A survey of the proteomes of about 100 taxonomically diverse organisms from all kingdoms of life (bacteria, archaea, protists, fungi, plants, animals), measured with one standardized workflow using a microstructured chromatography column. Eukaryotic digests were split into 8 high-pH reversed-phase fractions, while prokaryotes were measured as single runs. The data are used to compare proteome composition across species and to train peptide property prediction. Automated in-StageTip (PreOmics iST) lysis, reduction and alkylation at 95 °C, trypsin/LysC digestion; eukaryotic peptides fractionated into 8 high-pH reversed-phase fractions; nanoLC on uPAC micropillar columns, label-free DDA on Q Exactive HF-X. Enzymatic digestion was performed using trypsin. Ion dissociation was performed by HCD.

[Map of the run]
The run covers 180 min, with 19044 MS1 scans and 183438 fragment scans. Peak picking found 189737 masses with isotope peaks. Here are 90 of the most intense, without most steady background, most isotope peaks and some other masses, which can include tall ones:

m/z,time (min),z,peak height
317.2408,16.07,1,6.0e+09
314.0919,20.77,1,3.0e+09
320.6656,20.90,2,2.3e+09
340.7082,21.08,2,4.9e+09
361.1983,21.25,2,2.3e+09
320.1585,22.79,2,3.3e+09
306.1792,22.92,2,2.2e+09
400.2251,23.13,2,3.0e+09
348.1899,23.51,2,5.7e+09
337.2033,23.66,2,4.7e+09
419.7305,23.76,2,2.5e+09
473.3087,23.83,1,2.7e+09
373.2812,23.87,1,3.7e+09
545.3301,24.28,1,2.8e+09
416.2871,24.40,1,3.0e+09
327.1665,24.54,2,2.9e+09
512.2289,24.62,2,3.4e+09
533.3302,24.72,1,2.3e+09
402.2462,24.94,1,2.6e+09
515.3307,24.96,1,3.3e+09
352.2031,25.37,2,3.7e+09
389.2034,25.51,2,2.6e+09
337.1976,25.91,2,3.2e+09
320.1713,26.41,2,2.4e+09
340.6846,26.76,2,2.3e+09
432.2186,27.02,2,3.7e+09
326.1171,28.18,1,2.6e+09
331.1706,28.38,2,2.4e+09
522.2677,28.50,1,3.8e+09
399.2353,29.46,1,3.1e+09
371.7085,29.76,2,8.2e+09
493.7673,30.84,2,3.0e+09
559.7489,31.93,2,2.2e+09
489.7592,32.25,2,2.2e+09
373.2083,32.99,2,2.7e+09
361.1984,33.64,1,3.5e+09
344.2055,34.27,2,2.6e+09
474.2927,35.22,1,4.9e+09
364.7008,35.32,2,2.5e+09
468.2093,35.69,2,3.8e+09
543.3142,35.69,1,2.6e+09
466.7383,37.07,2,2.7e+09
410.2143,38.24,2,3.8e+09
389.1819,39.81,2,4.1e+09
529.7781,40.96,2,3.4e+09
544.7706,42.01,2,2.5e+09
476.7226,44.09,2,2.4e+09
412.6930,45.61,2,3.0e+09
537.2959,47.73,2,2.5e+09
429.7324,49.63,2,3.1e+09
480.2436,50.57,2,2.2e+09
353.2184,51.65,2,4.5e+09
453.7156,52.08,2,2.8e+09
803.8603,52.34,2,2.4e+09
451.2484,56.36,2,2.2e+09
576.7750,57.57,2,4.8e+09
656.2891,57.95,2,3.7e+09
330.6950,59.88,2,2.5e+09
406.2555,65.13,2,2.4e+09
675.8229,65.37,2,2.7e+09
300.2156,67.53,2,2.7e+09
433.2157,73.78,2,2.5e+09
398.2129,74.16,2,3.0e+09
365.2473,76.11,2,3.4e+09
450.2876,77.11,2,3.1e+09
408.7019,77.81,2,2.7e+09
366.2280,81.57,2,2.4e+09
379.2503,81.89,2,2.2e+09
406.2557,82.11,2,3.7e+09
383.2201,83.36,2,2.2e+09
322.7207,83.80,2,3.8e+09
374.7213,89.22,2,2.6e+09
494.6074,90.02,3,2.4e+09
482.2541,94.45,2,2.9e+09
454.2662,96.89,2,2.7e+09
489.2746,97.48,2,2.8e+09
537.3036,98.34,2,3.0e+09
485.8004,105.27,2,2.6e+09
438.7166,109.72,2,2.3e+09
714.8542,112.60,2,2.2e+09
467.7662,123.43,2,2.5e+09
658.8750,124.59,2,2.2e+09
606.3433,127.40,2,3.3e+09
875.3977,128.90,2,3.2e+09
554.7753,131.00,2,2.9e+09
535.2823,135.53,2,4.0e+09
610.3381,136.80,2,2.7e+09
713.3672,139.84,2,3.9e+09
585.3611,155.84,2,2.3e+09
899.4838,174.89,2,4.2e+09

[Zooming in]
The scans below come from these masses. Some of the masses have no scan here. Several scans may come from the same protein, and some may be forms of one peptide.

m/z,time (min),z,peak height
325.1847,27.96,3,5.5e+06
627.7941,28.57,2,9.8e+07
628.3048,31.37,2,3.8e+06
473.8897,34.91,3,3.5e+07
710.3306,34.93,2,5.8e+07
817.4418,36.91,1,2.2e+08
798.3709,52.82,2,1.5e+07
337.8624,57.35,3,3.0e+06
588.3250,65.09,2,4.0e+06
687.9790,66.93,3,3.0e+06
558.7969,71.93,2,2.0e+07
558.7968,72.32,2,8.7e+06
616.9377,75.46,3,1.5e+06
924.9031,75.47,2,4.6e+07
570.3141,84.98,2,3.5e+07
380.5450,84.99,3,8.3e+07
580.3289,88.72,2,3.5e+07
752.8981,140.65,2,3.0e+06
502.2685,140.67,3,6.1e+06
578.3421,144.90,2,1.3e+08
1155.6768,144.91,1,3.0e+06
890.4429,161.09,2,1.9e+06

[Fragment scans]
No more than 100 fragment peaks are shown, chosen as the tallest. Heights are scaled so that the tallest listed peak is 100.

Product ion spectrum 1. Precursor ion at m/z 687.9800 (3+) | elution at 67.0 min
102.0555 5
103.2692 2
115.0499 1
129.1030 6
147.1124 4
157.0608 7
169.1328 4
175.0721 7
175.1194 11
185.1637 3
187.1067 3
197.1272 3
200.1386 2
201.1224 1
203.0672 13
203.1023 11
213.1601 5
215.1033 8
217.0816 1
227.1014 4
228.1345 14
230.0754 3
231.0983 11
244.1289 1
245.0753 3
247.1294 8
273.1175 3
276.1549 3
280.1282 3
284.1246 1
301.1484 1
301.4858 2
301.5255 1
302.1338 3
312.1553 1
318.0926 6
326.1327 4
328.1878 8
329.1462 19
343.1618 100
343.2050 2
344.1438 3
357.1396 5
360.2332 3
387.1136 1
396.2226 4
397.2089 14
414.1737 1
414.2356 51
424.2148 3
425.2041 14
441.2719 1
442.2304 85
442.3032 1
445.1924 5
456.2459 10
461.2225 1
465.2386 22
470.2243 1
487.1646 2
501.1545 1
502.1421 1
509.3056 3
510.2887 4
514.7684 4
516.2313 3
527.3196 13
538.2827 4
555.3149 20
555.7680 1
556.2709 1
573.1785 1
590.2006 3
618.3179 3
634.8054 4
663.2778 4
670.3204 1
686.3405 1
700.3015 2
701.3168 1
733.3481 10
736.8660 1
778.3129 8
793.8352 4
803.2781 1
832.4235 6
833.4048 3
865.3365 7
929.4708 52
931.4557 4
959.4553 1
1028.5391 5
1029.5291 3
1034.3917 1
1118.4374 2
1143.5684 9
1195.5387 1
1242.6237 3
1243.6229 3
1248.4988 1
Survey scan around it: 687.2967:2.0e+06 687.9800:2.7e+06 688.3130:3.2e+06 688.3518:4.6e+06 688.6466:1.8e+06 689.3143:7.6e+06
Ranking:
1. SDDSNATEVDVPVDEEK(cam)R (90%)
Fragment annotation:
m/z 102.0555: E immonium
m/z 175.0721: a2
m/z 175.1194: y1
m/z 203.0672: b2
m/z 273.1175: internal-SNA
m/z 284.1246: internal-ATE-H2O
m/z 301.1484: y4-NH3²⁺
m/z 302.1338: internal-ATE
m/z 312.1553: internal-DVP
m/z 318.0926: b3
m/z 326.1327: internal-EVD-H2O
m/z 343.2050: y2-NH3
m/z 344.1438: internal-EVD
m/z 360.2332: y2
m/z 387.1136: b4-H2O
m/z 445.1924: internal-TEVD
m/z 465.2386: y7²⁺
m/z 501.1545: b5-H2O
m/z 502.1421: b5-NH3
m/z 514.7684: y8²⁺
m/z 573.1785: b6-NH3
m/z 590.2006: b6
m/z 618.3179: y4
m/z 686.3405: y11²⁺
m/z 733.3481: y5
m/z 736.8660: y12²⁺
m/z 803.2781: b8-NH3
m/z 832.4235: y6
m/z 929.4708: y7
m/z 1028.5391: y8
m/z 1034.3917: b10
m/z 1143.5684: y9
m/z 1242.6237: y10
m/z 1243.6229: y10+i

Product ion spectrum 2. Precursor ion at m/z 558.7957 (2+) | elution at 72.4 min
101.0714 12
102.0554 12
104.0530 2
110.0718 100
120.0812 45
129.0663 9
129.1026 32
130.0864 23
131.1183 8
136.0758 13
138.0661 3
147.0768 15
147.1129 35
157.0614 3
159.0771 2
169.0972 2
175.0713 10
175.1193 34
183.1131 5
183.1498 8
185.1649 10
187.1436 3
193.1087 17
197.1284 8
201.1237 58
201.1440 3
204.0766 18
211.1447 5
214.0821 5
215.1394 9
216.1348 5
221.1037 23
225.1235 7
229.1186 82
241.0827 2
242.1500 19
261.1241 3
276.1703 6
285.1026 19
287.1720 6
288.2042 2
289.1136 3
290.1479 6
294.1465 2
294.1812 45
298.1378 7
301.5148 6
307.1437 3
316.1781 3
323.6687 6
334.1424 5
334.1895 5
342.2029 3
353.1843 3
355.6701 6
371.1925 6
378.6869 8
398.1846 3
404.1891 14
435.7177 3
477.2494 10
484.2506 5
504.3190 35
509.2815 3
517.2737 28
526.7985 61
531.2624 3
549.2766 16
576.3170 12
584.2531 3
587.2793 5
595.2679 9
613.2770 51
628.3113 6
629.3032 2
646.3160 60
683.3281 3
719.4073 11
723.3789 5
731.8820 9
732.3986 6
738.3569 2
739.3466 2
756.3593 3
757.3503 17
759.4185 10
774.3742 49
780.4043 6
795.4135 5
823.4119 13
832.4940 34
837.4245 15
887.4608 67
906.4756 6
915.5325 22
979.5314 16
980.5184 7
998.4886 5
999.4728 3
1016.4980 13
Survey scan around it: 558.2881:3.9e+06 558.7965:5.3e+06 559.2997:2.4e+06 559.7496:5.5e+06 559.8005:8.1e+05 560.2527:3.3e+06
Ranking:
1. HM(ox)LSQPLFK (99%)
Fragment annotation:
m/z 101.0714: Q immonium
m/z 104.0530: M immonium
m/z 110.0718: H immonium
m/z 120.0812: F immonium
m/z 129.1026: y1-H2O
m/z 130.0864: y1-NH3
m/z 147.1129: y1
m/z 221.1037: b2-CH4SO
m/z 276.1703: y2-H2O
m/z 285.1026: b2
m/z 294.1812: y2
m/z 298.1378: b5-H2O²⁺
m/z 307.1437: b5²⁺
m/z 334.1895: b3-CH4SO
m/z 355.6701: b6²⁺
m/z 398.1846: b3
m/z 504.3190: y4
m/z 526.7985: precursor-CH4SO²⁺
m/z 549.2766: b5-CH4SO
m/z 595.2679: b5-H2O
m/z 613.2770: b5
m/z 719.4073: y6
m/z 759.4185: b7-CH4SO
m/z 823.4119: b7
m/z 832.4940: y7
m/z 915.5325: y8-CH4SO
m/z 979.5314: y8

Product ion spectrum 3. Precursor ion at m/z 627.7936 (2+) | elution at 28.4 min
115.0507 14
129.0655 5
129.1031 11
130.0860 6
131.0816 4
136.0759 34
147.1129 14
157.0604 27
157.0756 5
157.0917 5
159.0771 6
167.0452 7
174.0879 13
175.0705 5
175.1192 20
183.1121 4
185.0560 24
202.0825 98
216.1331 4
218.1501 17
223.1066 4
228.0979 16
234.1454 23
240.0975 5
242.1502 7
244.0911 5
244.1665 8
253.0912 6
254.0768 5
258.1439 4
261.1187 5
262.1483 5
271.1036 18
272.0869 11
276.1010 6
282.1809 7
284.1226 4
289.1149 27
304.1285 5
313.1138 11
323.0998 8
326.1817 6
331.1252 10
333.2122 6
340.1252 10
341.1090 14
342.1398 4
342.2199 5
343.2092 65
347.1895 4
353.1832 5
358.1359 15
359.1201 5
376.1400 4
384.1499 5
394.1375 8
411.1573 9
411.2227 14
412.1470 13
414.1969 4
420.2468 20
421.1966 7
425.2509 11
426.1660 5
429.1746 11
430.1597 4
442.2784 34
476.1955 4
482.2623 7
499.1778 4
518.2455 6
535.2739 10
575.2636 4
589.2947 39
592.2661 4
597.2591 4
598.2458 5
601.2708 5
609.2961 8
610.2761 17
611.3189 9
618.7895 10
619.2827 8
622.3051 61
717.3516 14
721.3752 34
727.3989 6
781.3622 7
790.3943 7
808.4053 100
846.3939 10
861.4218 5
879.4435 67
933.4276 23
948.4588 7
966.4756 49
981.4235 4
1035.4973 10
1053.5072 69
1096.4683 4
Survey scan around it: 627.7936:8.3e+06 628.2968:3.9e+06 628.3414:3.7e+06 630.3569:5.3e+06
Ranking:
1. SNSSASVSDSVSK (99%)
Fragment annotation:
m/z 129.1031: y1-H2O
m/z 130.0860: y1-NH3
m/z 131.0816: internal-SA-CO
m/z 147.1129: y1
m/z 157.0604: internal-SS-H2O
m/z 159.0771: internal-SA
m/z 174.0879: a2
m/z 175.0705: internal-SS
m/z 185.0560: b2-NH3
m/z 202.0825: b2
m/z 216.1331: y2-H2O
m/z 234.1454: y2
m/z 258.1439: internal-ASV
m/z 261.1187: a3
m/z 271.1036: b3-H2O
m/z 272.0869: b3-NH3
m/z 289.1149: b3
m/z 333.2122: y3
m/z 358.1359: b4-H2O
m/z 359.1201: b4-NH3
m/z 420.2468: y4
m/z 429.1746: b5-H2O
m/z 430.1597: b5-NH3
m/z 518.2455: y5-NH3
m/z 535.2739: y5
m/z 618.7895: precursor-H2O²⁺
m/z 619.2827: precursor-NH3²⁺
m/z 622.3051: y6
m/z 721.3752: y7
m/z 790.3943: y8-H2O
m/z 808.4053: y8
m/z 879.4435: y9
m/z 948.4588: y10-H2O
m/z 966.4756: y10
m/z 1035.4973: y11-H2O
m/z 1053.5072: y11

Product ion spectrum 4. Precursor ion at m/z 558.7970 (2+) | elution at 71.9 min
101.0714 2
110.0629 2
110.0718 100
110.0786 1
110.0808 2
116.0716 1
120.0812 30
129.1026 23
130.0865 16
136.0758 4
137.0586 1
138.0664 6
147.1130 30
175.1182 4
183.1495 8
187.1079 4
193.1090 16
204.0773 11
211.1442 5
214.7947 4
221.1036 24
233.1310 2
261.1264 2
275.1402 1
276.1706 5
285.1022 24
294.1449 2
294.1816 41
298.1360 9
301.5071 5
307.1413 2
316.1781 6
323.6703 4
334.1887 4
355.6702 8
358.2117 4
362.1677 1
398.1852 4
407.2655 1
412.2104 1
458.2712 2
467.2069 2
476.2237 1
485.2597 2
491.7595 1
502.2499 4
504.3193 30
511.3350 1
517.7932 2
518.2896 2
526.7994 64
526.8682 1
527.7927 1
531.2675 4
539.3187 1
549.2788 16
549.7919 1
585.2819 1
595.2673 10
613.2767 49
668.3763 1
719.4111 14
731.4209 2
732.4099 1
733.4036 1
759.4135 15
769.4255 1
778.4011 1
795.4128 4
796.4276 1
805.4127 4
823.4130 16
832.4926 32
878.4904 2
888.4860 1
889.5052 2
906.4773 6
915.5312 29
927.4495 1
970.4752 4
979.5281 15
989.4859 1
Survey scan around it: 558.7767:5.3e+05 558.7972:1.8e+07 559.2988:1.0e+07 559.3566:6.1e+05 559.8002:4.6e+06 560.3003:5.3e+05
The same precursor as scan 2. Recurring here: scan 2's b6²⁺, b7, y1, y2, y4, y6, y7 and y8.
Ranking:
1. HM(ox)LSQPLFK (99%)
Fragment annotation:
m/z 101.0714: Q immonium
m/z 110.0718: H immonium
m/z 120.0812: F immonium
m/z 129.1026: y1-H2O
m/z 130.0865: y1-NH3
m/z 147.1130: y1
m/z 183.1495: internal-PL-CO
m/z 211.1442: internal-PL
m/z 221.1036: b2-CH4SO
m/z 233.1310: internal-M(ox)L-CO
m/z 261.1264: internal-M(ox)L
m/z 276.1706: y2-H2O
m/z 285.1022: b2
m/z 294.1816: y2
m/z 298.1360: b5-H2O²⁺
m/z 307.1413: b5²⁺
m/z 334.1887: b3-CH4SO
m/z 355.6702: b6²⁺
m/z 358.2117: internal-PLF
m/z 398.1852: b3
m/z 407.2655: y3
m/z 412.2104: b7²⁺
m/z 467.2069: b4-H2O
m/z 504.3193: y4
m/z 526.7994: precursor-CH4SO²⁺
m/z 549.2788: b5-CH4SO
m/z 549.7919: precursor-H2O²⁺
m/z 585.2819: a5
m/z 595.2673: b5-H2O
m/z 613.2767: b5
m/z 719.4111: y6
m/z 759.4135: b7-CH4SO
m/z 823.4130: b7
m/z 832.4926: y7
m/z 915.5312: y8-CH4SO
m/z 970.4752: b8
m/z 979.5281: y8

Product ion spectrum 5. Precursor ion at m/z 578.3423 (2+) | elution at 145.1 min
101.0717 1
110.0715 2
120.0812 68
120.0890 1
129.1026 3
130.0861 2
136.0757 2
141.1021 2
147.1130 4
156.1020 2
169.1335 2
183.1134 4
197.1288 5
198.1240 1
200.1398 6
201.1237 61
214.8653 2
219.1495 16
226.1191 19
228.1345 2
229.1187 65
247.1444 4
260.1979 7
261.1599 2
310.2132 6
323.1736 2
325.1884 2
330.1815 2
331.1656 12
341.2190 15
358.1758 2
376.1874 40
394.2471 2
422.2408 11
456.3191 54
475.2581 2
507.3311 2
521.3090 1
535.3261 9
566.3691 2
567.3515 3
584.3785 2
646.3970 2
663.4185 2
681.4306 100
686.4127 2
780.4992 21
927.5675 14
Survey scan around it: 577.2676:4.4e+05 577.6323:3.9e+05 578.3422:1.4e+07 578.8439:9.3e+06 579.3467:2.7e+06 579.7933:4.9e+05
Ranking:
1. DLFVPQPVLK (99%)
Fragment annotation:
m/z 101.0717: Q immonium
m/z 120.0812: F immonium
m/z 129.1026: y1-H2O
m/z 130.0861: y1-NH3
m/z 147.1130: y1
m/z 169.1335: internal-VP-CO
m/z 197.1288: internal-VP
m/z 198.1240: internal-PQ-CO
m/z 201.1237: a2
m/z 219.1495: internal-FV-CO
m/z 226.1191: internal-PQ
m/z 229.1187: b2
m/z 247.1444: internal-FV
m/z 260.1979: y2
m/z 261.1599: internal-LF
m/z 310.2132: internal-PVL
m/z 323.1736: internal-PQP
m/z 325.1884: internal-VPQ
m/z 341.2190: y6²⁺
m/z 358.1758: b3-H2O
m/z 376.1874: b3
m/z 422.2408: internal-VPQP
m/z 456.3191: y4
m/z 475.2581: b4
m/z 535.3261: internal-PQPVL
m/z 567.3515: y5-NH3
m/z 584.3785: y5
m/z 681.4306: y6
m/z 780.4992: y7
m/z 927.5675: y8

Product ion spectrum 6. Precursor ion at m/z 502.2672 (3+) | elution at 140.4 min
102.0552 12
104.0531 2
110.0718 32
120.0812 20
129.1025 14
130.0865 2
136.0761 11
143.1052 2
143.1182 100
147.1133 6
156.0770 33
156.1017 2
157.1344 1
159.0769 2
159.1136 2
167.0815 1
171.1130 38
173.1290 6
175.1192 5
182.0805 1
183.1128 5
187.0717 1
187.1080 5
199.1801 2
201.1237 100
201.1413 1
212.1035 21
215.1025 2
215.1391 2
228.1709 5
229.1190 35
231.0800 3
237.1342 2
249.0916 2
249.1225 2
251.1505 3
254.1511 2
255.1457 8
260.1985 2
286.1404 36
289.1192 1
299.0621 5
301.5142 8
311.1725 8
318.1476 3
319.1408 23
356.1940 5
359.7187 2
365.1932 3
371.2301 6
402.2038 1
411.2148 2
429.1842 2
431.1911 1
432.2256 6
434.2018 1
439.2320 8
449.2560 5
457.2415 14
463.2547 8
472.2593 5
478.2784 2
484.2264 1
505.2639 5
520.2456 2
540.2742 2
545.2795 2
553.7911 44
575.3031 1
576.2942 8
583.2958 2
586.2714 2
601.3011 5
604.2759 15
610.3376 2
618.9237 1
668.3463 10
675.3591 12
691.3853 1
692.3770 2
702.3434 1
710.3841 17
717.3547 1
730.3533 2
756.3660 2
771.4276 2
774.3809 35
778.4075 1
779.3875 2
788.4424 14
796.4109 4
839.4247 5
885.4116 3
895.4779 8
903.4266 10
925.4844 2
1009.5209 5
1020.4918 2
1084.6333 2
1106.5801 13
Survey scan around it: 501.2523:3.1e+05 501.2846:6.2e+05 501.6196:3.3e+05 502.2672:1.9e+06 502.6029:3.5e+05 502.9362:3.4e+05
Ranking:
1. GLDIPNVQHVIHY (99%)
Fragment annotation:
m/z 110.0718: H immonium
m/z 136.0761: Y immonium
m/z 143.1182: a2
m/z 171.1130: b2
m/z 182.0805: y1
m/z 286.1404: b3
m/z 311.1725: internal-PNV
m/z 319.1408: y2
m/z 365.1932: internal-VQH
m/z 432.2256: y3
m/z 439.2320: internal-PNVQ
m/z 478.2784: internal-QHVI
m/z 505.2639: y8²⁺
m/z 545.2795: y9-NH3²⁺
m/z 553.7911: y9²⁺
m/z 610.3376: y10²⁺
m/z 668.3463: y5
m/z 675.3591: internal-PNVQHV
m/z 691.3853: b7-H2O
m/z 779.3875: y6-NH3
m/z 796.4109: y6
m/z 895.4779: y7
m/z 1009.5209: y8
m/z 1106.5801: y9

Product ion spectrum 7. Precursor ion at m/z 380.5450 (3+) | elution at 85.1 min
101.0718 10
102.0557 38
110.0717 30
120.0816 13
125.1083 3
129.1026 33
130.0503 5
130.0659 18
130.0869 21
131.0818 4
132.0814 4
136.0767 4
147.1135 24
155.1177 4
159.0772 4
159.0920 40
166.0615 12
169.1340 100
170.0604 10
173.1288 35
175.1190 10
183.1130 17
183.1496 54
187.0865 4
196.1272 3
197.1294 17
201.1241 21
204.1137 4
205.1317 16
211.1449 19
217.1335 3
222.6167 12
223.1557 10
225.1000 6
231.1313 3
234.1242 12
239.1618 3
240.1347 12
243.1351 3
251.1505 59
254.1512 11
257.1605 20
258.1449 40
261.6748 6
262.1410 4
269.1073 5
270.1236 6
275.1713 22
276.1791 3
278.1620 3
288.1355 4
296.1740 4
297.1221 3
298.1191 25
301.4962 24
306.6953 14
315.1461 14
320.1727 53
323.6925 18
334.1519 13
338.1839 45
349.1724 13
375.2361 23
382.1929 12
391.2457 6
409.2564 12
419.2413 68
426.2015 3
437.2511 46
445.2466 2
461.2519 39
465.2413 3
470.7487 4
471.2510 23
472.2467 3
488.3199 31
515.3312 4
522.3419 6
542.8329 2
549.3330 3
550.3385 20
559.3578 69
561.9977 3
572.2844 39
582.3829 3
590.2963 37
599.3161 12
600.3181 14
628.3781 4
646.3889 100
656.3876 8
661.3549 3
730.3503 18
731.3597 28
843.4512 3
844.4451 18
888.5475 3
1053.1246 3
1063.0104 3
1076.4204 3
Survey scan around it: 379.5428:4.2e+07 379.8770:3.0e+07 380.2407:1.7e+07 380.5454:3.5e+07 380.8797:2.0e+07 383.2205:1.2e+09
Ranking:
1. IHSVLEWQK (99%)
Fragment annotation:
m/z 101.0718: Q immonium
m/z 102.0557: E immonium
m/z 110.0717: H immonium
m/z 129.1026: y1-H2O
m/z 130.0869: y1-NH3
m/z 147.1135: y1
m/z 159.0920: W immonium
m/z 222.6167: y3-NH3²⁺
m/z 223.1557: a2
m/z 231.1313: y3²⁺
m/z 251.1505: b2
m/z 257.1605: y2-H2O
m/z 258.1449: y2-NH3
m/z 275.1713: y2
m/z 320.1727: b3-H2O
m/z 338.1839: b3
m/z 409.2564: a4
m/z 419.2413: b4-H2O
m/z 437.2511: b4
m/z 445.2466: y7²⁺
m/z 461.2519: y3
m/z 522.3419: a5
m/z 550.3385: b5
m/z 572.2844: y4-H2O
m/z 590.2963: y4

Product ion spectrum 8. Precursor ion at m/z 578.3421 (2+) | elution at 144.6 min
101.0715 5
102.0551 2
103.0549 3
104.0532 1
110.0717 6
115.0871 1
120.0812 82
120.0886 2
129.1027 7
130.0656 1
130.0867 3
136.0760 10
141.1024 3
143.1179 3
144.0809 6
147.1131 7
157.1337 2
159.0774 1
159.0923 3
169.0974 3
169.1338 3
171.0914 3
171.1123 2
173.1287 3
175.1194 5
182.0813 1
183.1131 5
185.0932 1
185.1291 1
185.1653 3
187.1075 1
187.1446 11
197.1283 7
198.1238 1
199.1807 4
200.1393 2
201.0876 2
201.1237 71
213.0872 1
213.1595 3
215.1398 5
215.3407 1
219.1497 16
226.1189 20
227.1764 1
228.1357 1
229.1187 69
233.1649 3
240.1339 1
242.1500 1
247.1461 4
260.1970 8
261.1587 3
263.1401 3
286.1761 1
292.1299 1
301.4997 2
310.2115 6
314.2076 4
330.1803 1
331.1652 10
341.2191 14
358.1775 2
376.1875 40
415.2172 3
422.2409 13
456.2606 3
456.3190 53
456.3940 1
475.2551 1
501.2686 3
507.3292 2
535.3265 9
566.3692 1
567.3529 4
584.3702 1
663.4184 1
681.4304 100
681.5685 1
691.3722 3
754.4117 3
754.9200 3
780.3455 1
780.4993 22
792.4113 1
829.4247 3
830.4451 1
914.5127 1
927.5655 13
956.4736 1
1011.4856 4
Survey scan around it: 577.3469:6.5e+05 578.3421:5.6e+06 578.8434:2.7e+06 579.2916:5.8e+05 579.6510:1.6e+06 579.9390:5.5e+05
The same precursor as scan 5. Recurring here: that scan's b4, y1, y2, y4, y6, y6²⁺, y7 and y8.
Ranking:
1. DLFVPQPVLK (99%)
Fragment annotation:
m/z 101.0715: Q immonium
m/z 120.0812: F immonium
m/z 129.1027: y1-H2O
m/z 130.0867: y1-NH3
m/z 147.1131: y1
m/z 169.1338: internal-VP-CO
m/z 185.1653: internal-VL-CO
m/z 197.1283: internal-VP
m/z 198.1238: internal-PQ-CO
m/z 201.1237: a2
m/z 213.1595: internal-VL
m/z 219.1497: internal-FV-CO
m/z 226.1189: internal-PQ
m/z 229.1187: b2
m/z 233.1649: internal-LF-CO
m/z 247.1461: internal-FV
m/z 260.1970: y2
m/z 261.1587: internal-LF
m/z 310.2115: internal-PVL
m/z 341.2191: y6²⁺
m/z 358.1775: b3-H2O
m/z 376.1875: b3
m/z 422.2409: internal-VPQP
m/z 456.3190: y4
m/z 475.2551: b4
m/z 535.3265: internal-PQPVL
m/z 567.3529: y5-NH3
m/z 681.4304: y6
m/z 780.4993: y7
m/z 927.5655: y8

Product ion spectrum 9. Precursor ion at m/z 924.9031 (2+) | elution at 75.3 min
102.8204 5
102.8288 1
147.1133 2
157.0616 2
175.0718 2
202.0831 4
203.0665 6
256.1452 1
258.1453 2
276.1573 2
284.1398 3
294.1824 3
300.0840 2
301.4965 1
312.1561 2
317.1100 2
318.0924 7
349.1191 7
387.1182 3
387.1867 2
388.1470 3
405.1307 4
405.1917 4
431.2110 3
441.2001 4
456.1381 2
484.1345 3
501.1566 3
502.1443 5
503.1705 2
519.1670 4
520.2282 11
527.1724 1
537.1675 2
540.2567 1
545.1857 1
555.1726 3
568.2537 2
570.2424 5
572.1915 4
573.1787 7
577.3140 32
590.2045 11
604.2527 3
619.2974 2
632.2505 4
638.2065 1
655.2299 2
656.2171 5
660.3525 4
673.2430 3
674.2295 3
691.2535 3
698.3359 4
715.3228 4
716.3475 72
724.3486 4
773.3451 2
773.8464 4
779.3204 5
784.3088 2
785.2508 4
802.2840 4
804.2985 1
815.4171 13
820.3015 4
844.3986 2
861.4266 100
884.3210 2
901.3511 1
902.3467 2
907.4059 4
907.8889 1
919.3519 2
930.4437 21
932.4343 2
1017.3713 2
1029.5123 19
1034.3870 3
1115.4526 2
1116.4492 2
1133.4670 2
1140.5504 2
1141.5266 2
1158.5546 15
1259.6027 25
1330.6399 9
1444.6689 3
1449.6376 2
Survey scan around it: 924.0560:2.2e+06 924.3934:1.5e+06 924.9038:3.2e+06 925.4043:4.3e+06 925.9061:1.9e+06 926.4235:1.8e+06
Compared with scan 1, this peptide measures about 213.13 Da lighter. The peaks in common include scan 1's b2, b3, b6 and b10. Shifted by that mass: that scan's y4 to 405.1917 (y3 here), y5 to 520.2282 (y4 here), y6 to 619.2974 (y5 here), y7 to 716.3475 (y6 here), y8 to 815.4171 (y7 here).
Ranking:
1. SDDSNATEVDVPVDEEK (99%)
Fragment annotation:
m/z 147.1133: y1
m/z 175.0718: a2
m/z 202.0831: internal-SN
m/z 203.0665: b2
m/z 258.1453: y2-H2O
m/z 276.1573: y2
m/z 300.0840: b3-H2O
m/z 312.1561: internal-DVP
m/z 317.1100: internal-DSN
m/z 318.0924: b3
m/z 387.1182: b4-H2O
m/z 387.1867: y3-H2O
m/z 388.1470: internal-DSNA
m/z 405.1307: b4
m/z 405.1917: y3
m/z 441.2001: internal-PVDE
m/z 501.1566: b5-H2O
m/z 502.1443: b5-NH3
m/z 519.1670: b5
m/z 520.2282: y4
m/z 570.2424: internal-PVDEE
m/z 572.1915: b6-H2O
m/z 573.1787: b6-NH3
m/z 590.2045: b6
m/z 619.2974: y5
m/z 673.2430: b7-H2O
m/z 674.2295: b7-NH3
m/z 691.2535: b7
m/z 698.3359: y6-H2O
m/z 716.3475: y6
m/z 802.2840: b8-H2O
m/z 815.4171: y7
m/z 820.3015: b8
m/z 901.3511: b9-H2O
m/z 902.3467: b9-NH3
m/z 919.3519: b9
m/z 930.4437: y8
m/z 1017.3713: b10-NH3
m/z 1029.5123: y9
m/z 1034.3870: b10
m/z 1115.4526: b11-H2O
m/z 1116.4492: b11-NH3
m/z 1133.4670: b11
m/z 1140.5504: y10-H2O
m/z 1141.5266: y10-NH3
m/z 1158.5546: y10
m/z 1259.6027: y11
m/z 1330.6399: y12
m/z 1444.6689: y13

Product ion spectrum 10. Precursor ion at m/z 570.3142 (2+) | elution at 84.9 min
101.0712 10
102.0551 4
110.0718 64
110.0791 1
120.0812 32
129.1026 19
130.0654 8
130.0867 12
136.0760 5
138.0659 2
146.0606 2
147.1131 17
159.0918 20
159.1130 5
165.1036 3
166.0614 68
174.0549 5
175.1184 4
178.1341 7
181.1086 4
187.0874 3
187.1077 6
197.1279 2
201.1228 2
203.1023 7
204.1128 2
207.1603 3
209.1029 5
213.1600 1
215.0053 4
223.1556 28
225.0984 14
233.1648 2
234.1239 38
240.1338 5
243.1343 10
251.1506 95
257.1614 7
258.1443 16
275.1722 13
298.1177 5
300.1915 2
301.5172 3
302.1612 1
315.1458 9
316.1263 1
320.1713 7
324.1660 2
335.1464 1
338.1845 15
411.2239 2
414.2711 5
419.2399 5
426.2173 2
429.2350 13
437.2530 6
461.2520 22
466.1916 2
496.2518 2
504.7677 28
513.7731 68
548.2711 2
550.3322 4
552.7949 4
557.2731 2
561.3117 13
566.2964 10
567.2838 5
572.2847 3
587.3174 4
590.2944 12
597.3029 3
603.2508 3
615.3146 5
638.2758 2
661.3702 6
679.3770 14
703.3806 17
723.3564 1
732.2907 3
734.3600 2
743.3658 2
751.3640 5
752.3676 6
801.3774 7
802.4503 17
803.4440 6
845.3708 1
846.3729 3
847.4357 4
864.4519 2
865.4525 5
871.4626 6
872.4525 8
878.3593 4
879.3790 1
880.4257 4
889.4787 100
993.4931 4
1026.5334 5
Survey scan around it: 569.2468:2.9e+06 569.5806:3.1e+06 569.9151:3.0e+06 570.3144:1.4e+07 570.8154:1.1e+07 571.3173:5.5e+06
Same neutral mass as scan 7, in a different charge state and at about the same time. The peaks in common include that scan's b2, b3, b4, b5, y1, y2, y3 and y4.
Ranking:
1. IHSVLEWQK (99%)
Fragment annotation:
m/z 101.0712: Q immonium
m/z 102.0551: E immonium
m/z 110.0718: H immonium
m/z 129.1026: y1-H2O
m/z 130.0867: y1-NH3
m/z 147.1131: y1
m/z 159.0918: W immonium
m/z 159.1130: internal-SV-CO
m/z 187.1077: internal-SV
m/z 213.1600: internal-VL
m/z 223.1556: a2
m/z 225.0984: internal-HS
m/z 243.1343: internal-LE
m/z 251.1506: b2
m/z 257.1614: y2-H2O
m/z 258.1443: y2-NH3
m/z 275.1722: y2
m/z 300.1915: internal-SVL
m/z 315.1458: internal-WQ
m/z 320.1713: b3-H2O
m/z 324.1660: internal-HSV
m/z 338.1845: b3
m/z 419.2399: b4-H2O
m/z 429.2350: internal-SVLE
m/z 437.2530: b4
m/z 461.2520: y3
m/z 504.7677: y8-H2O²⁺
m/z 513.7731: y8²⁺
m/z 550.3322: b5
m/z 557.2731: internal-LEWQ
m/z 561.3117: precursor-H2O²⁺
m/z 572.2847: y4-H2O
m/z 590.2944: y4
m/z 661.3702: b6-H2O
m/z 679.3770: b6
m/z 703.3806: y5
m/z 802.4503: y6
m/z 847.4357: b7-H2O
m/z 865.4525: b7
m/z 871.4626: y7-H2O
m/z 872.4525: y7-NH3
m/z 889.4787: y7
m/z 1026.5334: y8

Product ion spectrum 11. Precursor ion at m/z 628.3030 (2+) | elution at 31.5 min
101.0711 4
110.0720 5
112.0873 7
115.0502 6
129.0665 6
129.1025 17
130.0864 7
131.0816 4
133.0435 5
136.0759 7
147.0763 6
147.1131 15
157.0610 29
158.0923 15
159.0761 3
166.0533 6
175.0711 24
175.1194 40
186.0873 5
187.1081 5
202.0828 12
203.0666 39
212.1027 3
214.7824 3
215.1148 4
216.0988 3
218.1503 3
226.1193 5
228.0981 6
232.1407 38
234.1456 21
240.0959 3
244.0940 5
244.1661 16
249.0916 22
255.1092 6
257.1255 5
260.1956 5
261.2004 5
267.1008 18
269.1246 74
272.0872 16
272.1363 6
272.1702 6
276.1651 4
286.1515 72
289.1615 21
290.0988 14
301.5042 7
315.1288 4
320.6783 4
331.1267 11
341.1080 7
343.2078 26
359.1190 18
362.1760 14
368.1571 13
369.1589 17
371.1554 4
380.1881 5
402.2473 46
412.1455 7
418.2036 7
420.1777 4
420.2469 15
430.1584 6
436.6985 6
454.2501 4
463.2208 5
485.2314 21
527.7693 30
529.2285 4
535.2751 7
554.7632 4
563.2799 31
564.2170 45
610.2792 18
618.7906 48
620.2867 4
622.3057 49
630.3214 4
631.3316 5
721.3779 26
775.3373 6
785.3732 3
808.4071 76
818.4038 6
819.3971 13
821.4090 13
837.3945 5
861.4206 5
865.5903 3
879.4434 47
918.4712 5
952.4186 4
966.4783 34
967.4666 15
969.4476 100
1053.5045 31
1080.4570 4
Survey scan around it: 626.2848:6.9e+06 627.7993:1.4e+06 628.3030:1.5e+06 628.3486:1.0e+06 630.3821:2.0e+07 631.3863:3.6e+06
Compared with scan 3, this peptide measures about 1.02 Da heavier. Shared peaks include scan 3's y4, y5, y6, y7, y8, y9, y10 and y11.
Ranking:
1. SN(deam)SSASVSDSVSK (90%)
Fragment annotation:
m/z 129.1025: y1-H2O
m/z 130.0864: y1-NH3
m/z 147.1131: y1
m/z 175.0711: a2
m/z 203.0666: b2
m/z 234.1456: y2
m/z 272.0872: b3-H2O
m/z 290.0988: b3
m/z 359.1190: b4-H2O
m/z 420.2469: y4
m/z 430.1584: b5-H2O
m/z 535.2751: y5
m/z 622.3057: y6
m/z 721.3779: y7
m/z 808.4071: y8
m/z 879.4434: y9
m/z 966.4783: y10
m/z 1053.5045: y11

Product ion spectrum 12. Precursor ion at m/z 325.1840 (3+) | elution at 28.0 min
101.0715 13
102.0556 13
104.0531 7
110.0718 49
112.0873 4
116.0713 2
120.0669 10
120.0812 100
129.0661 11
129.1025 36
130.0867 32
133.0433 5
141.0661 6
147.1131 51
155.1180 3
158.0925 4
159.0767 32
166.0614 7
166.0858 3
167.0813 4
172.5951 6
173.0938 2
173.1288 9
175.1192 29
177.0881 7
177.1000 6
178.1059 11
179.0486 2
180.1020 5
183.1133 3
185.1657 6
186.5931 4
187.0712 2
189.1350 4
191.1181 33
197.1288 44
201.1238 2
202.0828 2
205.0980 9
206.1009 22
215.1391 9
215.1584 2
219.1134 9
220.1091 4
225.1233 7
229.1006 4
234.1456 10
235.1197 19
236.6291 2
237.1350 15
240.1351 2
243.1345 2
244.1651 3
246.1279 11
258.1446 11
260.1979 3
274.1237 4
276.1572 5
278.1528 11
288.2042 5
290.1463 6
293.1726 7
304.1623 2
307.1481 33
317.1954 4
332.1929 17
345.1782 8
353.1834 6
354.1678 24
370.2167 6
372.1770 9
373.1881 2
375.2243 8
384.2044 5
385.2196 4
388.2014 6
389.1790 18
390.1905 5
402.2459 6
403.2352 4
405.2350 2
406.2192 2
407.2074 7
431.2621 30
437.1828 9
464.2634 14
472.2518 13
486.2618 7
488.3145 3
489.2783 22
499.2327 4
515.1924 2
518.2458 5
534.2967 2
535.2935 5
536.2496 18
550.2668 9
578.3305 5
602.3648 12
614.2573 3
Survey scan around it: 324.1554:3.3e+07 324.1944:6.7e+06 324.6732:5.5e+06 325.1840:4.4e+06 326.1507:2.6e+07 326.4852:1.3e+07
Ranking:
1. HPHLSNLR (99%)
Fragment annotation:
m/z 110.0718: H immonium
m/z 112.0873: R-NH3 immonium
m/z 158.0925: y1-NH3
m/z 175.1192: y1
m/z 186.5931: b3²⁺
m/z 235.1197: b2
m/z 236.6291: y4-NH3²⁺
m/z 243.1345: b4²⁺
m/z 288.2042: y2
m/z 293.1726: y5-NH3²⁺
m/z 354.1678: b3-H2O
m/z 370.2167: y6²⁺
m/z 372.1770: b3
m/z 385.2196: y3-NH3
m/z 402.2459: y3
m/z 472.2518: y4-NH3
m/z 489.2783: y4
m/z 602.3648: y5

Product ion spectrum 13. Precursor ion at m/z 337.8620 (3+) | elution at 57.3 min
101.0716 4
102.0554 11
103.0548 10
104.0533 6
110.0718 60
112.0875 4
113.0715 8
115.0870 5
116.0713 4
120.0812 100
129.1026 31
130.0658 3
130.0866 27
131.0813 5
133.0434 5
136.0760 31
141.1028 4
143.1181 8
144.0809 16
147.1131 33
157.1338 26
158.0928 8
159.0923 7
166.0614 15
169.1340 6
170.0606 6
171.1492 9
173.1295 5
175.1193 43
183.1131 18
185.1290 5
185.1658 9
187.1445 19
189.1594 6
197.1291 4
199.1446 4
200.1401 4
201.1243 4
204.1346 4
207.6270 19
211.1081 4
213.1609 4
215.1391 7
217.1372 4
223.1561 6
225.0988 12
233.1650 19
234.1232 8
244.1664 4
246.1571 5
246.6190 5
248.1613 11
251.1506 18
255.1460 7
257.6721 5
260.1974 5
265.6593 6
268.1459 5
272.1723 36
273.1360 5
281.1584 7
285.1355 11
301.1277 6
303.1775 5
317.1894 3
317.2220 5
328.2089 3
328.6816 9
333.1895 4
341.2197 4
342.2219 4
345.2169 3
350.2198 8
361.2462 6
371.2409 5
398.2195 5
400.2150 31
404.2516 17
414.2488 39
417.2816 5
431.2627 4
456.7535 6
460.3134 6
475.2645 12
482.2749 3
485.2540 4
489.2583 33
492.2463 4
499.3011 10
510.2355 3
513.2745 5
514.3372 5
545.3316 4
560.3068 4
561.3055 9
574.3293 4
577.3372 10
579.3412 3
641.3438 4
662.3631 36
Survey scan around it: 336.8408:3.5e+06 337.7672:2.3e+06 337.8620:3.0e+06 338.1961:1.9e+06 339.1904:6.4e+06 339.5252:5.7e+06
Ranking:
1. VIHYQVPR (99%)
Fragment annotation:
m/z 101.0716: Q immonium
m/z 110.0718: H immonium
m/z 112.0875: R-NH3 immonium
m/z 136.0760: Y immonium
m/z 158.0928: y1-NH3
m/z 175.1193: y1
m/z 185.1658: a2
m/z 213.1609: b2
m/z 255.1460: y2-NH3
m/z 272.1723: y2
m/z 350.2198: b3
m/z 371.2409: y3
m/z 400.2150: y6²⁺
m/z 456.7535: y7²⁺
m/z 482.2749: y4-NH3
m/z 499.3011: y4
m/z 641.3438: b5
m/z 662.3631: y5

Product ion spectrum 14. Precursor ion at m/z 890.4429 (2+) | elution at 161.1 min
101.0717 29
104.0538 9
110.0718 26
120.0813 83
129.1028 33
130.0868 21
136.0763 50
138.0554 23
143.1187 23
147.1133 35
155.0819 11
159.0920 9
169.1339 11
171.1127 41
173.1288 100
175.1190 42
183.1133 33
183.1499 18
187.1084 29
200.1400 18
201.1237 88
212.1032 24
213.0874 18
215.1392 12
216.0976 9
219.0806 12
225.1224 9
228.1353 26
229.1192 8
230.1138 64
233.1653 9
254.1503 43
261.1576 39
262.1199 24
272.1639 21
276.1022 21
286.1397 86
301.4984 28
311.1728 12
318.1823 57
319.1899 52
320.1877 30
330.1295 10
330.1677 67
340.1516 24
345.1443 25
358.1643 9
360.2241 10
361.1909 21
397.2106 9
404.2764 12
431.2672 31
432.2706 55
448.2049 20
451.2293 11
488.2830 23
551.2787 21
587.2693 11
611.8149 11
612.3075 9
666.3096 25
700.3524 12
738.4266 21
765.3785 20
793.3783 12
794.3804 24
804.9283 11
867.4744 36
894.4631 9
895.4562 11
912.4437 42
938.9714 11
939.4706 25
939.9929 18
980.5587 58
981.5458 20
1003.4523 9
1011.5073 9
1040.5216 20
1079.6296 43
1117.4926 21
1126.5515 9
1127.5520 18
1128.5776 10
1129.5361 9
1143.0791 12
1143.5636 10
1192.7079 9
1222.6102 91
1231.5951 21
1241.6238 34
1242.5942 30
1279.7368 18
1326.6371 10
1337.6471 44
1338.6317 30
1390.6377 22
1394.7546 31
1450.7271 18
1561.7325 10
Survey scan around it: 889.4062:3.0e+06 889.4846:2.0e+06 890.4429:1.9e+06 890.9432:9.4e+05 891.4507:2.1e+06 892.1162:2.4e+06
Ranking:
1. TVEIDPNVFVDEQFK (99%)
Fragment annotation:
m/z 101.0717: Q immonium
m/z 120.0813: F immonium
m/z 129.1028: y1-H2O
m/z 130.0868: y1-NH3
m/z 147.1133: y1
m/z 173.1288: a2
m/z 183.1133: b2-H2O
m/z 201.1237: b2
m/z 311.1728: internal-PNV
m/z 330.1677: b3
m/z 340.1516: internal-EID-H2O
m/z 358.1643: internal-EID
m/z 448.2049: y7-NH3²⁺
m/z 551.2787: y4
m/z 611.8149: y10²⁺
m/z 666.3096: y5
m/z 765.3785: y6
m/z 912.4437: y7
m/z 1011.5073: y8
m/z 1222.6102: y10
m/z 1337.6471: y11
m/z 1450.7271: y12
m/z 1561.7325: y13-H2O

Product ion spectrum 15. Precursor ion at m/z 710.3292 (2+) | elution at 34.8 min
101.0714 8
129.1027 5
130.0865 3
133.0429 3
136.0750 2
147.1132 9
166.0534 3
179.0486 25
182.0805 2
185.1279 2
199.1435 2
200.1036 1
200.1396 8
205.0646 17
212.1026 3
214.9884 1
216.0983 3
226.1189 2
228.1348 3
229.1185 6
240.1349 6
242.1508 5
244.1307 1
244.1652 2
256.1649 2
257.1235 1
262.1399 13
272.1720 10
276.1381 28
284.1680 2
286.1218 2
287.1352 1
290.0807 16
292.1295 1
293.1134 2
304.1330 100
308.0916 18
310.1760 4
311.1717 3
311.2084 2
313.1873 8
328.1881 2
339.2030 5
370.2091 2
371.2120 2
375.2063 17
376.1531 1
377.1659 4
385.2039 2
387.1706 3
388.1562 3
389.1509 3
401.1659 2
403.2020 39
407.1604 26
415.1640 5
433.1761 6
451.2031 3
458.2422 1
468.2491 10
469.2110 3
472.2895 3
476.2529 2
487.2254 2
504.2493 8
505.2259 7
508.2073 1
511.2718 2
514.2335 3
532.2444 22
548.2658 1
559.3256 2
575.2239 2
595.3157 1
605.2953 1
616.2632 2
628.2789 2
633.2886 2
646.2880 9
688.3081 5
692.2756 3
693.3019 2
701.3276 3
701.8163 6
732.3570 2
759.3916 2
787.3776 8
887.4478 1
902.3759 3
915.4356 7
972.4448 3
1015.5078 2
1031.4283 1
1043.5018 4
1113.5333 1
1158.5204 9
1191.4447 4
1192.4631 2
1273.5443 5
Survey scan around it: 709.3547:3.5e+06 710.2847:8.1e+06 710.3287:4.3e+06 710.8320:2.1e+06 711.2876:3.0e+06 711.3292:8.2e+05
Ranking:
1. RC(cam)EEIVQGADDK (99%)
Fragment annotation:
m/z 101.0714: Q immonium
m/z 129.1027: y1-H2O
m/z 130.0865: y1-NH3
m/z 133.0429: C(cam) immonium
m/z 147.1132: y1
m/z 244.1307: y2-H2O
m/z 262.1399: y2
m/z 377.1659: y3
m/z 505.2259: y5
m/z 575.2239: b4
m/z 616.2632: y6-NH3
m/z 628.2789: b11-H2O²⁺
m/z 633.2886: y6
m/z 688.3081: b5
m/z 701.3276: precursor-H2O²⁺
m/z 701.8163: precursor-NH3²⁺
m/z 732.3570: y7
m/z 787.3776: b6
m/z 915.4356: b7
m/z 1043.5018: b9
m/z 1158.5204: b10
m/z 1273.5443: b11

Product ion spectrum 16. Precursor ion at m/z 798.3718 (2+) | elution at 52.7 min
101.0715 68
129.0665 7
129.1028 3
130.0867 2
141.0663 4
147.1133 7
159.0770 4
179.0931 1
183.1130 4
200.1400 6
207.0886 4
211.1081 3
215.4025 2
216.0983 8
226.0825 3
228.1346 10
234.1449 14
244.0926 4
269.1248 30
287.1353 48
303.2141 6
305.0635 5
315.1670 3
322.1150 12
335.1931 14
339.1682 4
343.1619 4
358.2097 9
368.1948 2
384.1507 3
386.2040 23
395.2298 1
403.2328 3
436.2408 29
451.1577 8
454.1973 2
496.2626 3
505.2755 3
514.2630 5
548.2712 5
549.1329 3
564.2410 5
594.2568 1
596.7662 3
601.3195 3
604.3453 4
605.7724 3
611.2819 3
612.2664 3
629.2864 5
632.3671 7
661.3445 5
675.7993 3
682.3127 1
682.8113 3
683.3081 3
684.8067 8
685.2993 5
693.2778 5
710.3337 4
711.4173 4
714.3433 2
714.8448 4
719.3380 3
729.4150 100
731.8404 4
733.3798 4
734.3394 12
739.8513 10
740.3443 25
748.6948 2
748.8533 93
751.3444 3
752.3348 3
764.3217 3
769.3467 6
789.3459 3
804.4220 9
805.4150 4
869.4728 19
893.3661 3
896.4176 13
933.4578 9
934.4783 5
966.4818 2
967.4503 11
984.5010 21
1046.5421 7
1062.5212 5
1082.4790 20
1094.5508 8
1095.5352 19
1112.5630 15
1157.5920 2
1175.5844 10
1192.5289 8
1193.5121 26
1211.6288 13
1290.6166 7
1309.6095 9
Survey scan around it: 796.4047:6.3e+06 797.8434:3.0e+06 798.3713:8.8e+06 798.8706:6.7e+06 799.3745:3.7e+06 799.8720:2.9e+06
Ranking:
1. ASQVQDAS(ph)PPVTTSK (99%)
Fragment annotation:
m/z 101.0715: Q immonium
m/z 129.1028: y1-H2O
m/z 130.0867: y1-NH3
m/z 141.0663: b2-H2O
m/z 147.1133: y1
m/z 159.0770: b2
m/z 200.1400: internal-QV-CO
m/z 216.0983: internal-SQ
m/z 228.1346: internal-QV
m/z 234.1449: y2
m/z 244.0926: internal-QD
m/z 269.1248: b3-H2O
m/z 287.1353: b3
m/z 315.1670: internal-SQV
m/z 335.1931: y3
m/z 343.1619: internal-VQD
m/z 358.2097: a4
m/z 368.1948: b4-H2O
m/z 386.2040: b4
m/z 395.2298: internal-PPVT
m/z 436.2408: y4
m/z 514.2630: b5
m/z 596.7662: y11-H2O²⁺
m/z 605.7724: y11²⁺
m/z 611.2819: b6-H2O
m/z 612.2664: b6-NH3
m/z 629.2864: b6
m/z 632.3671: y6
m/z 682.3127: b7-H2O
m/z 710.3337: y13-H2O²⁺
m/z 719.3380: y13²⁺
m/z 729.4150: y7
m/z 769.3467: b8-H3PO4
m/z 869.4728: y9-H3PO4
m/z 896.4176: y8
m/z 967.4503: y9
m/z 984.5010: y10-H3PO4
m/z 1062.5212: b11-H3PO4
m/z 1082.4790: y10
m/z 1112.5630: y11-H3PO4
m/z 1192.5289: y11-H2O
m/z 1193.5121: y11-NH3
m/z 1211.6288: y12-H3PO4
m/z 1309.6095: y12

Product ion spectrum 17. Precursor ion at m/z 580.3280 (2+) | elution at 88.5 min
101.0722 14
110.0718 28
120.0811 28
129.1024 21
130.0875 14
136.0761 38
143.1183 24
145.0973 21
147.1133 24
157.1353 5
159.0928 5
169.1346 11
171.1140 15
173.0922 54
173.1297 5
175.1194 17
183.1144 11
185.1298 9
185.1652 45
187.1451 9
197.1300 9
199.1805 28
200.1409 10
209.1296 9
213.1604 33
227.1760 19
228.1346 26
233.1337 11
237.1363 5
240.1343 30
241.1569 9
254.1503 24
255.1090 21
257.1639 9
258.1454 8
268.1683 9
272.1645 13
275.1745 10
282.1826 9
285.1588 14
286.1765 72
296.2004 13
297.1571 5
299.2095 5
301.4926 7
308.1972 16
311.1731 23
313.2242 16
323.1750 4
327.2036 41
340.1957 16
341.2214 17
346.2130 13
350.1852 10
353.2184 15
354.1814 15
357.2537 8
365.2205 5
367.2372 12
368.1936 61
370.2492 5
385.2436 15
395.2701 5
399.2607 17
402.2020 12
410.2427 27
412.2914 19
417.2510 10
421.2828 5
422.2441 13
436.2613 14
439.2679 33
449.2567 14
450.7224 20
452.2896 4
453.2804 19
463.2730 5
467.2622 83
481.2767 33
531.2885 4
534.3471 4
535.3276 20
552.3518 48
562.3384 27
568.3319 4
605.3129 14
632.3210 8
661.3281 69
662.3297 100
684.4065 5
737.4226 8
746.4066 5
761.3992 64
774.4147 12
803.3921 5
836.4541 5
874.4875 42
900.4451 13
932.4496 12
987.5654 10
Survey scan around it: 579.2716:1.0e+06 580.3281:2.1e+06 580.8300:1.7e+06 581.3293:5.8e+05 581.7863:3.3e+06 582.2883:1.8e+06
Ranking:
1. TAILVGGMAAQK (99%)
Fragment annotation:
m/z 101.0722: Q immonium
m/z 129.1024: y1-H2O
m/z 130.0875: y1-NH3
m/z 145.0973: a2
m/z 147.1133: y1
m/z 173.0922: b2
m/z 257.1639: y2-H2O
m/z 258.1454: y2-NH3
m/z 268.1683: b3-H2O
m/z 275.1745: y2
m/z 286.1765: b3
m/z 327.2036: internal-LVGG
m/z 346.2130: y3
m/z 399.2607: b4
m/z 417.2510: y4
m/z 605.3129: y6
m/z 662.3297: y7
m/z 761.3992: y8
m/z 874.4875: y9
m/z 987.5654: y10

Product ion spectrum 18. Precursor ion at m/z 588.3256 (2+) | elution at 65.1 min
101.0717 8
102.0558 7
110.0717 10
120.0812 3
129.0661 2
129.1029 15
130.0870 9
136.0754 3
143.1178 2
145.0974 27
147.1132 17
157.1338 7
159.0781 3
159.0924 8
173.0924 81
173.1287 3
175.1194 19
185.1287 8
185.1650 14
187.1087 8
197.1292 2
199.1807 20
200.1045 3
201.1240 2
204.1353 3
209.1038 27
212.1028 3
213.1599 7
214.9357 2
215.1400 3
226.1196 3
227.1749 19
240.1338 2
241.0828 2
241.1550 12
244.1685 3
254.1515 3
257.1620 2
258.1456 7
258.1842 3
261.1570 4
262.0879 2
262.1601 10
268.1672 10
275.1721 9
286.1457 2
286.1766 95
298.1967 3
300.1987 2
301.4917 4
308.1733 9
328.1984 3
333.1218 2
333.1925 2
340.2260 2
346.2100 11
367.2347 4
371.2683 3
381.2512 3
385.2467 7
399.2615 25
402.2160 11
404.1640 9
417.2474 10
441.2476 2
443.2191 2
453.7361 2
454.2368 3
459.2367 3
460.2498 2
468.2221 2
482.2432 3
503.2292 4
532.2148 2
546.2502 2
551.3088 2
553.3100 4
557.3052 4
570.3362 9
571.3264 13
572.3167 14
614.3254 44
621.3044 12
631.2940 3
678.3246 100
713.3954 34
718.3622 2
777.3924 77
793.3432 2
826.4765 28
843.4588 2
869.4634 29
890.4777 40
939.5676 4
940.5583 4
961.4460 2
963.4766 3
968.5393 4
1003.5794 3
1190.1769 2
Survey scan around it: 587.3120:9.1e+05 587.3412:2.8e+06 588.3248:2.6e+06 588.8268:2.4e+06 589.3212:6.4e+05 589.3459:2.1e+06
Relative to scan 17, the neutral mass is about 16.00 Da heavier. Shared peaks include scan 17's b2, b3, b4, y1, y2, y3 and y4. Moved by the same mass: that scan's y6 to 621.3044, y7 to 678.3246, y8 to 777.3924, y9 to 890.4777.
Ranking:
1. TAILVGGM(ox)AAQK (99%)
Fragment annotation:
m/z 101.0717: Q immonium
m/z 129.1029: y1-H2O
m/z 130.0870: y1-NH3
m/z 145.0974: a2
m/z 147.1132: y1
m/z 157.1338: internal-AI-CO
m/z 173.0924: b2
m/z 185.1287: internal-AI
m/z 185.1650: internal-LV-CO
m/z 199.1807: internal-IL-CO
m/z 200.1045: internal-AQ
m/z 213.1599: internal-LV
m/z 227.1749: internal-IL
m/z 257.1620: y2-H2O
m/z 258.1456: y2-NH3
m/z 258.1842: a3
m/z 262.0879: internal-GGM(ox)
m/z 268.1672: b3-H2O
m/z 275.1721: y2
m/z 286.1766: b3
m/z 328.1984: y3-H2O
m/z 333.1218: internal-GGM(ox)A
m/z 346.2100: y3
m/z 371.2683: a4
m/z 381.2512: b4-H2O
m/z 399.2615: b4
m/z 417.2474: y4
m/z 557.3052: y6-CH4SO
m/z 614.3254: y7-CH4SO
m/z 621.3044: y6
m/z 678.3246: y7
m/z 713.3954: y8-CH4SO
m/z 777.3924: y8
m/z 826.4765: y9-CH4SO
m/z 890.4777: y9
m/z 939.5676: y10-CH4SO

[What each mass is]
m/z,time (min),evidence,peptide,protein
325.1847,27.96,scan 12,HPHLSNLR,DDX24
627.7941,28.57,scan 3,SNSSASVSDSVSK,DDX24
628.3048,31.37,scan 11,SN(deam)SSASVSDSVSK,DDX24
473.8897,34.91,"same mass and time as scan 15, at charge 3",RC(cam)EEIVQGADDK,DDX24
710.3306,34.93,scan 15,RC(cam)EEIVQGADDK,DDX24
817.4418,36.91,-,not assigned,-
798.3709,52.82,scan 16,ASQVQDAS(ph)PPVTTSK,DDX24
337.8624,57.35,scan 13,VIHYQVPR,DDX24
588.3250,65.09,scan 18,TAILVGGM(ox)AAQK,DDX24
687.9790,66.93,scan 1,SDDSNATEVDVPVDEEK(cam)R,DDX24
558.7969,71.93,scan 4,HM(ox)LSQPLFK,DDX24
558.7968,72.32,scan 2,HM(ox)LSQPLFK,DDX24
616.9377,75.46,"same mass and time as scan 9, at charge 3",SDDSNATEVDVPVDEEK,DDX24
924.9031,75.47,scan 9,SDDSNATEVDVPVDEEK,DDX24
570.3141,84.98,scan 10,IHSVLEWQK,DDX24
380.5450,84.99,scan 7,IHSVLEWQK,DDX24
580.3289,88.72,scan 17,TAILVGGMAAQK,DDX24
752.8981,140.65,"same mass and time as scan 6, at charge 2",GLDIPNVQHVIHY,DDX24
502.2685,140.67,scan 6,GLDIPNVQHVIHY,DDX24
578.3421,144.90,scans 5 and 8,DLFVPQPVLK,DDX24
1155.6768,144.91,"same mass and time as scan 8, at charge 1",DLFVPQPVLK,DDX24
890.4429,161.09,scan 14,TVEIDPNVFVDEQFK,DDX24

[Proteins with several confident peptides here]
- Scans 1, 2, 3, 4, 5, 6, 7, 8, 9, 10, 11, 12, 13, 14, 15, 16, 17 and 18: 13 peptides of ATP-dependent RNA helicase (DDX24, A0A8V0Z289). These scans cover residues 28-42, 111-139, 171-185, 210-219, 266-287, 383-394, 421-428, 615-631 and 759-767 of its 812 residues.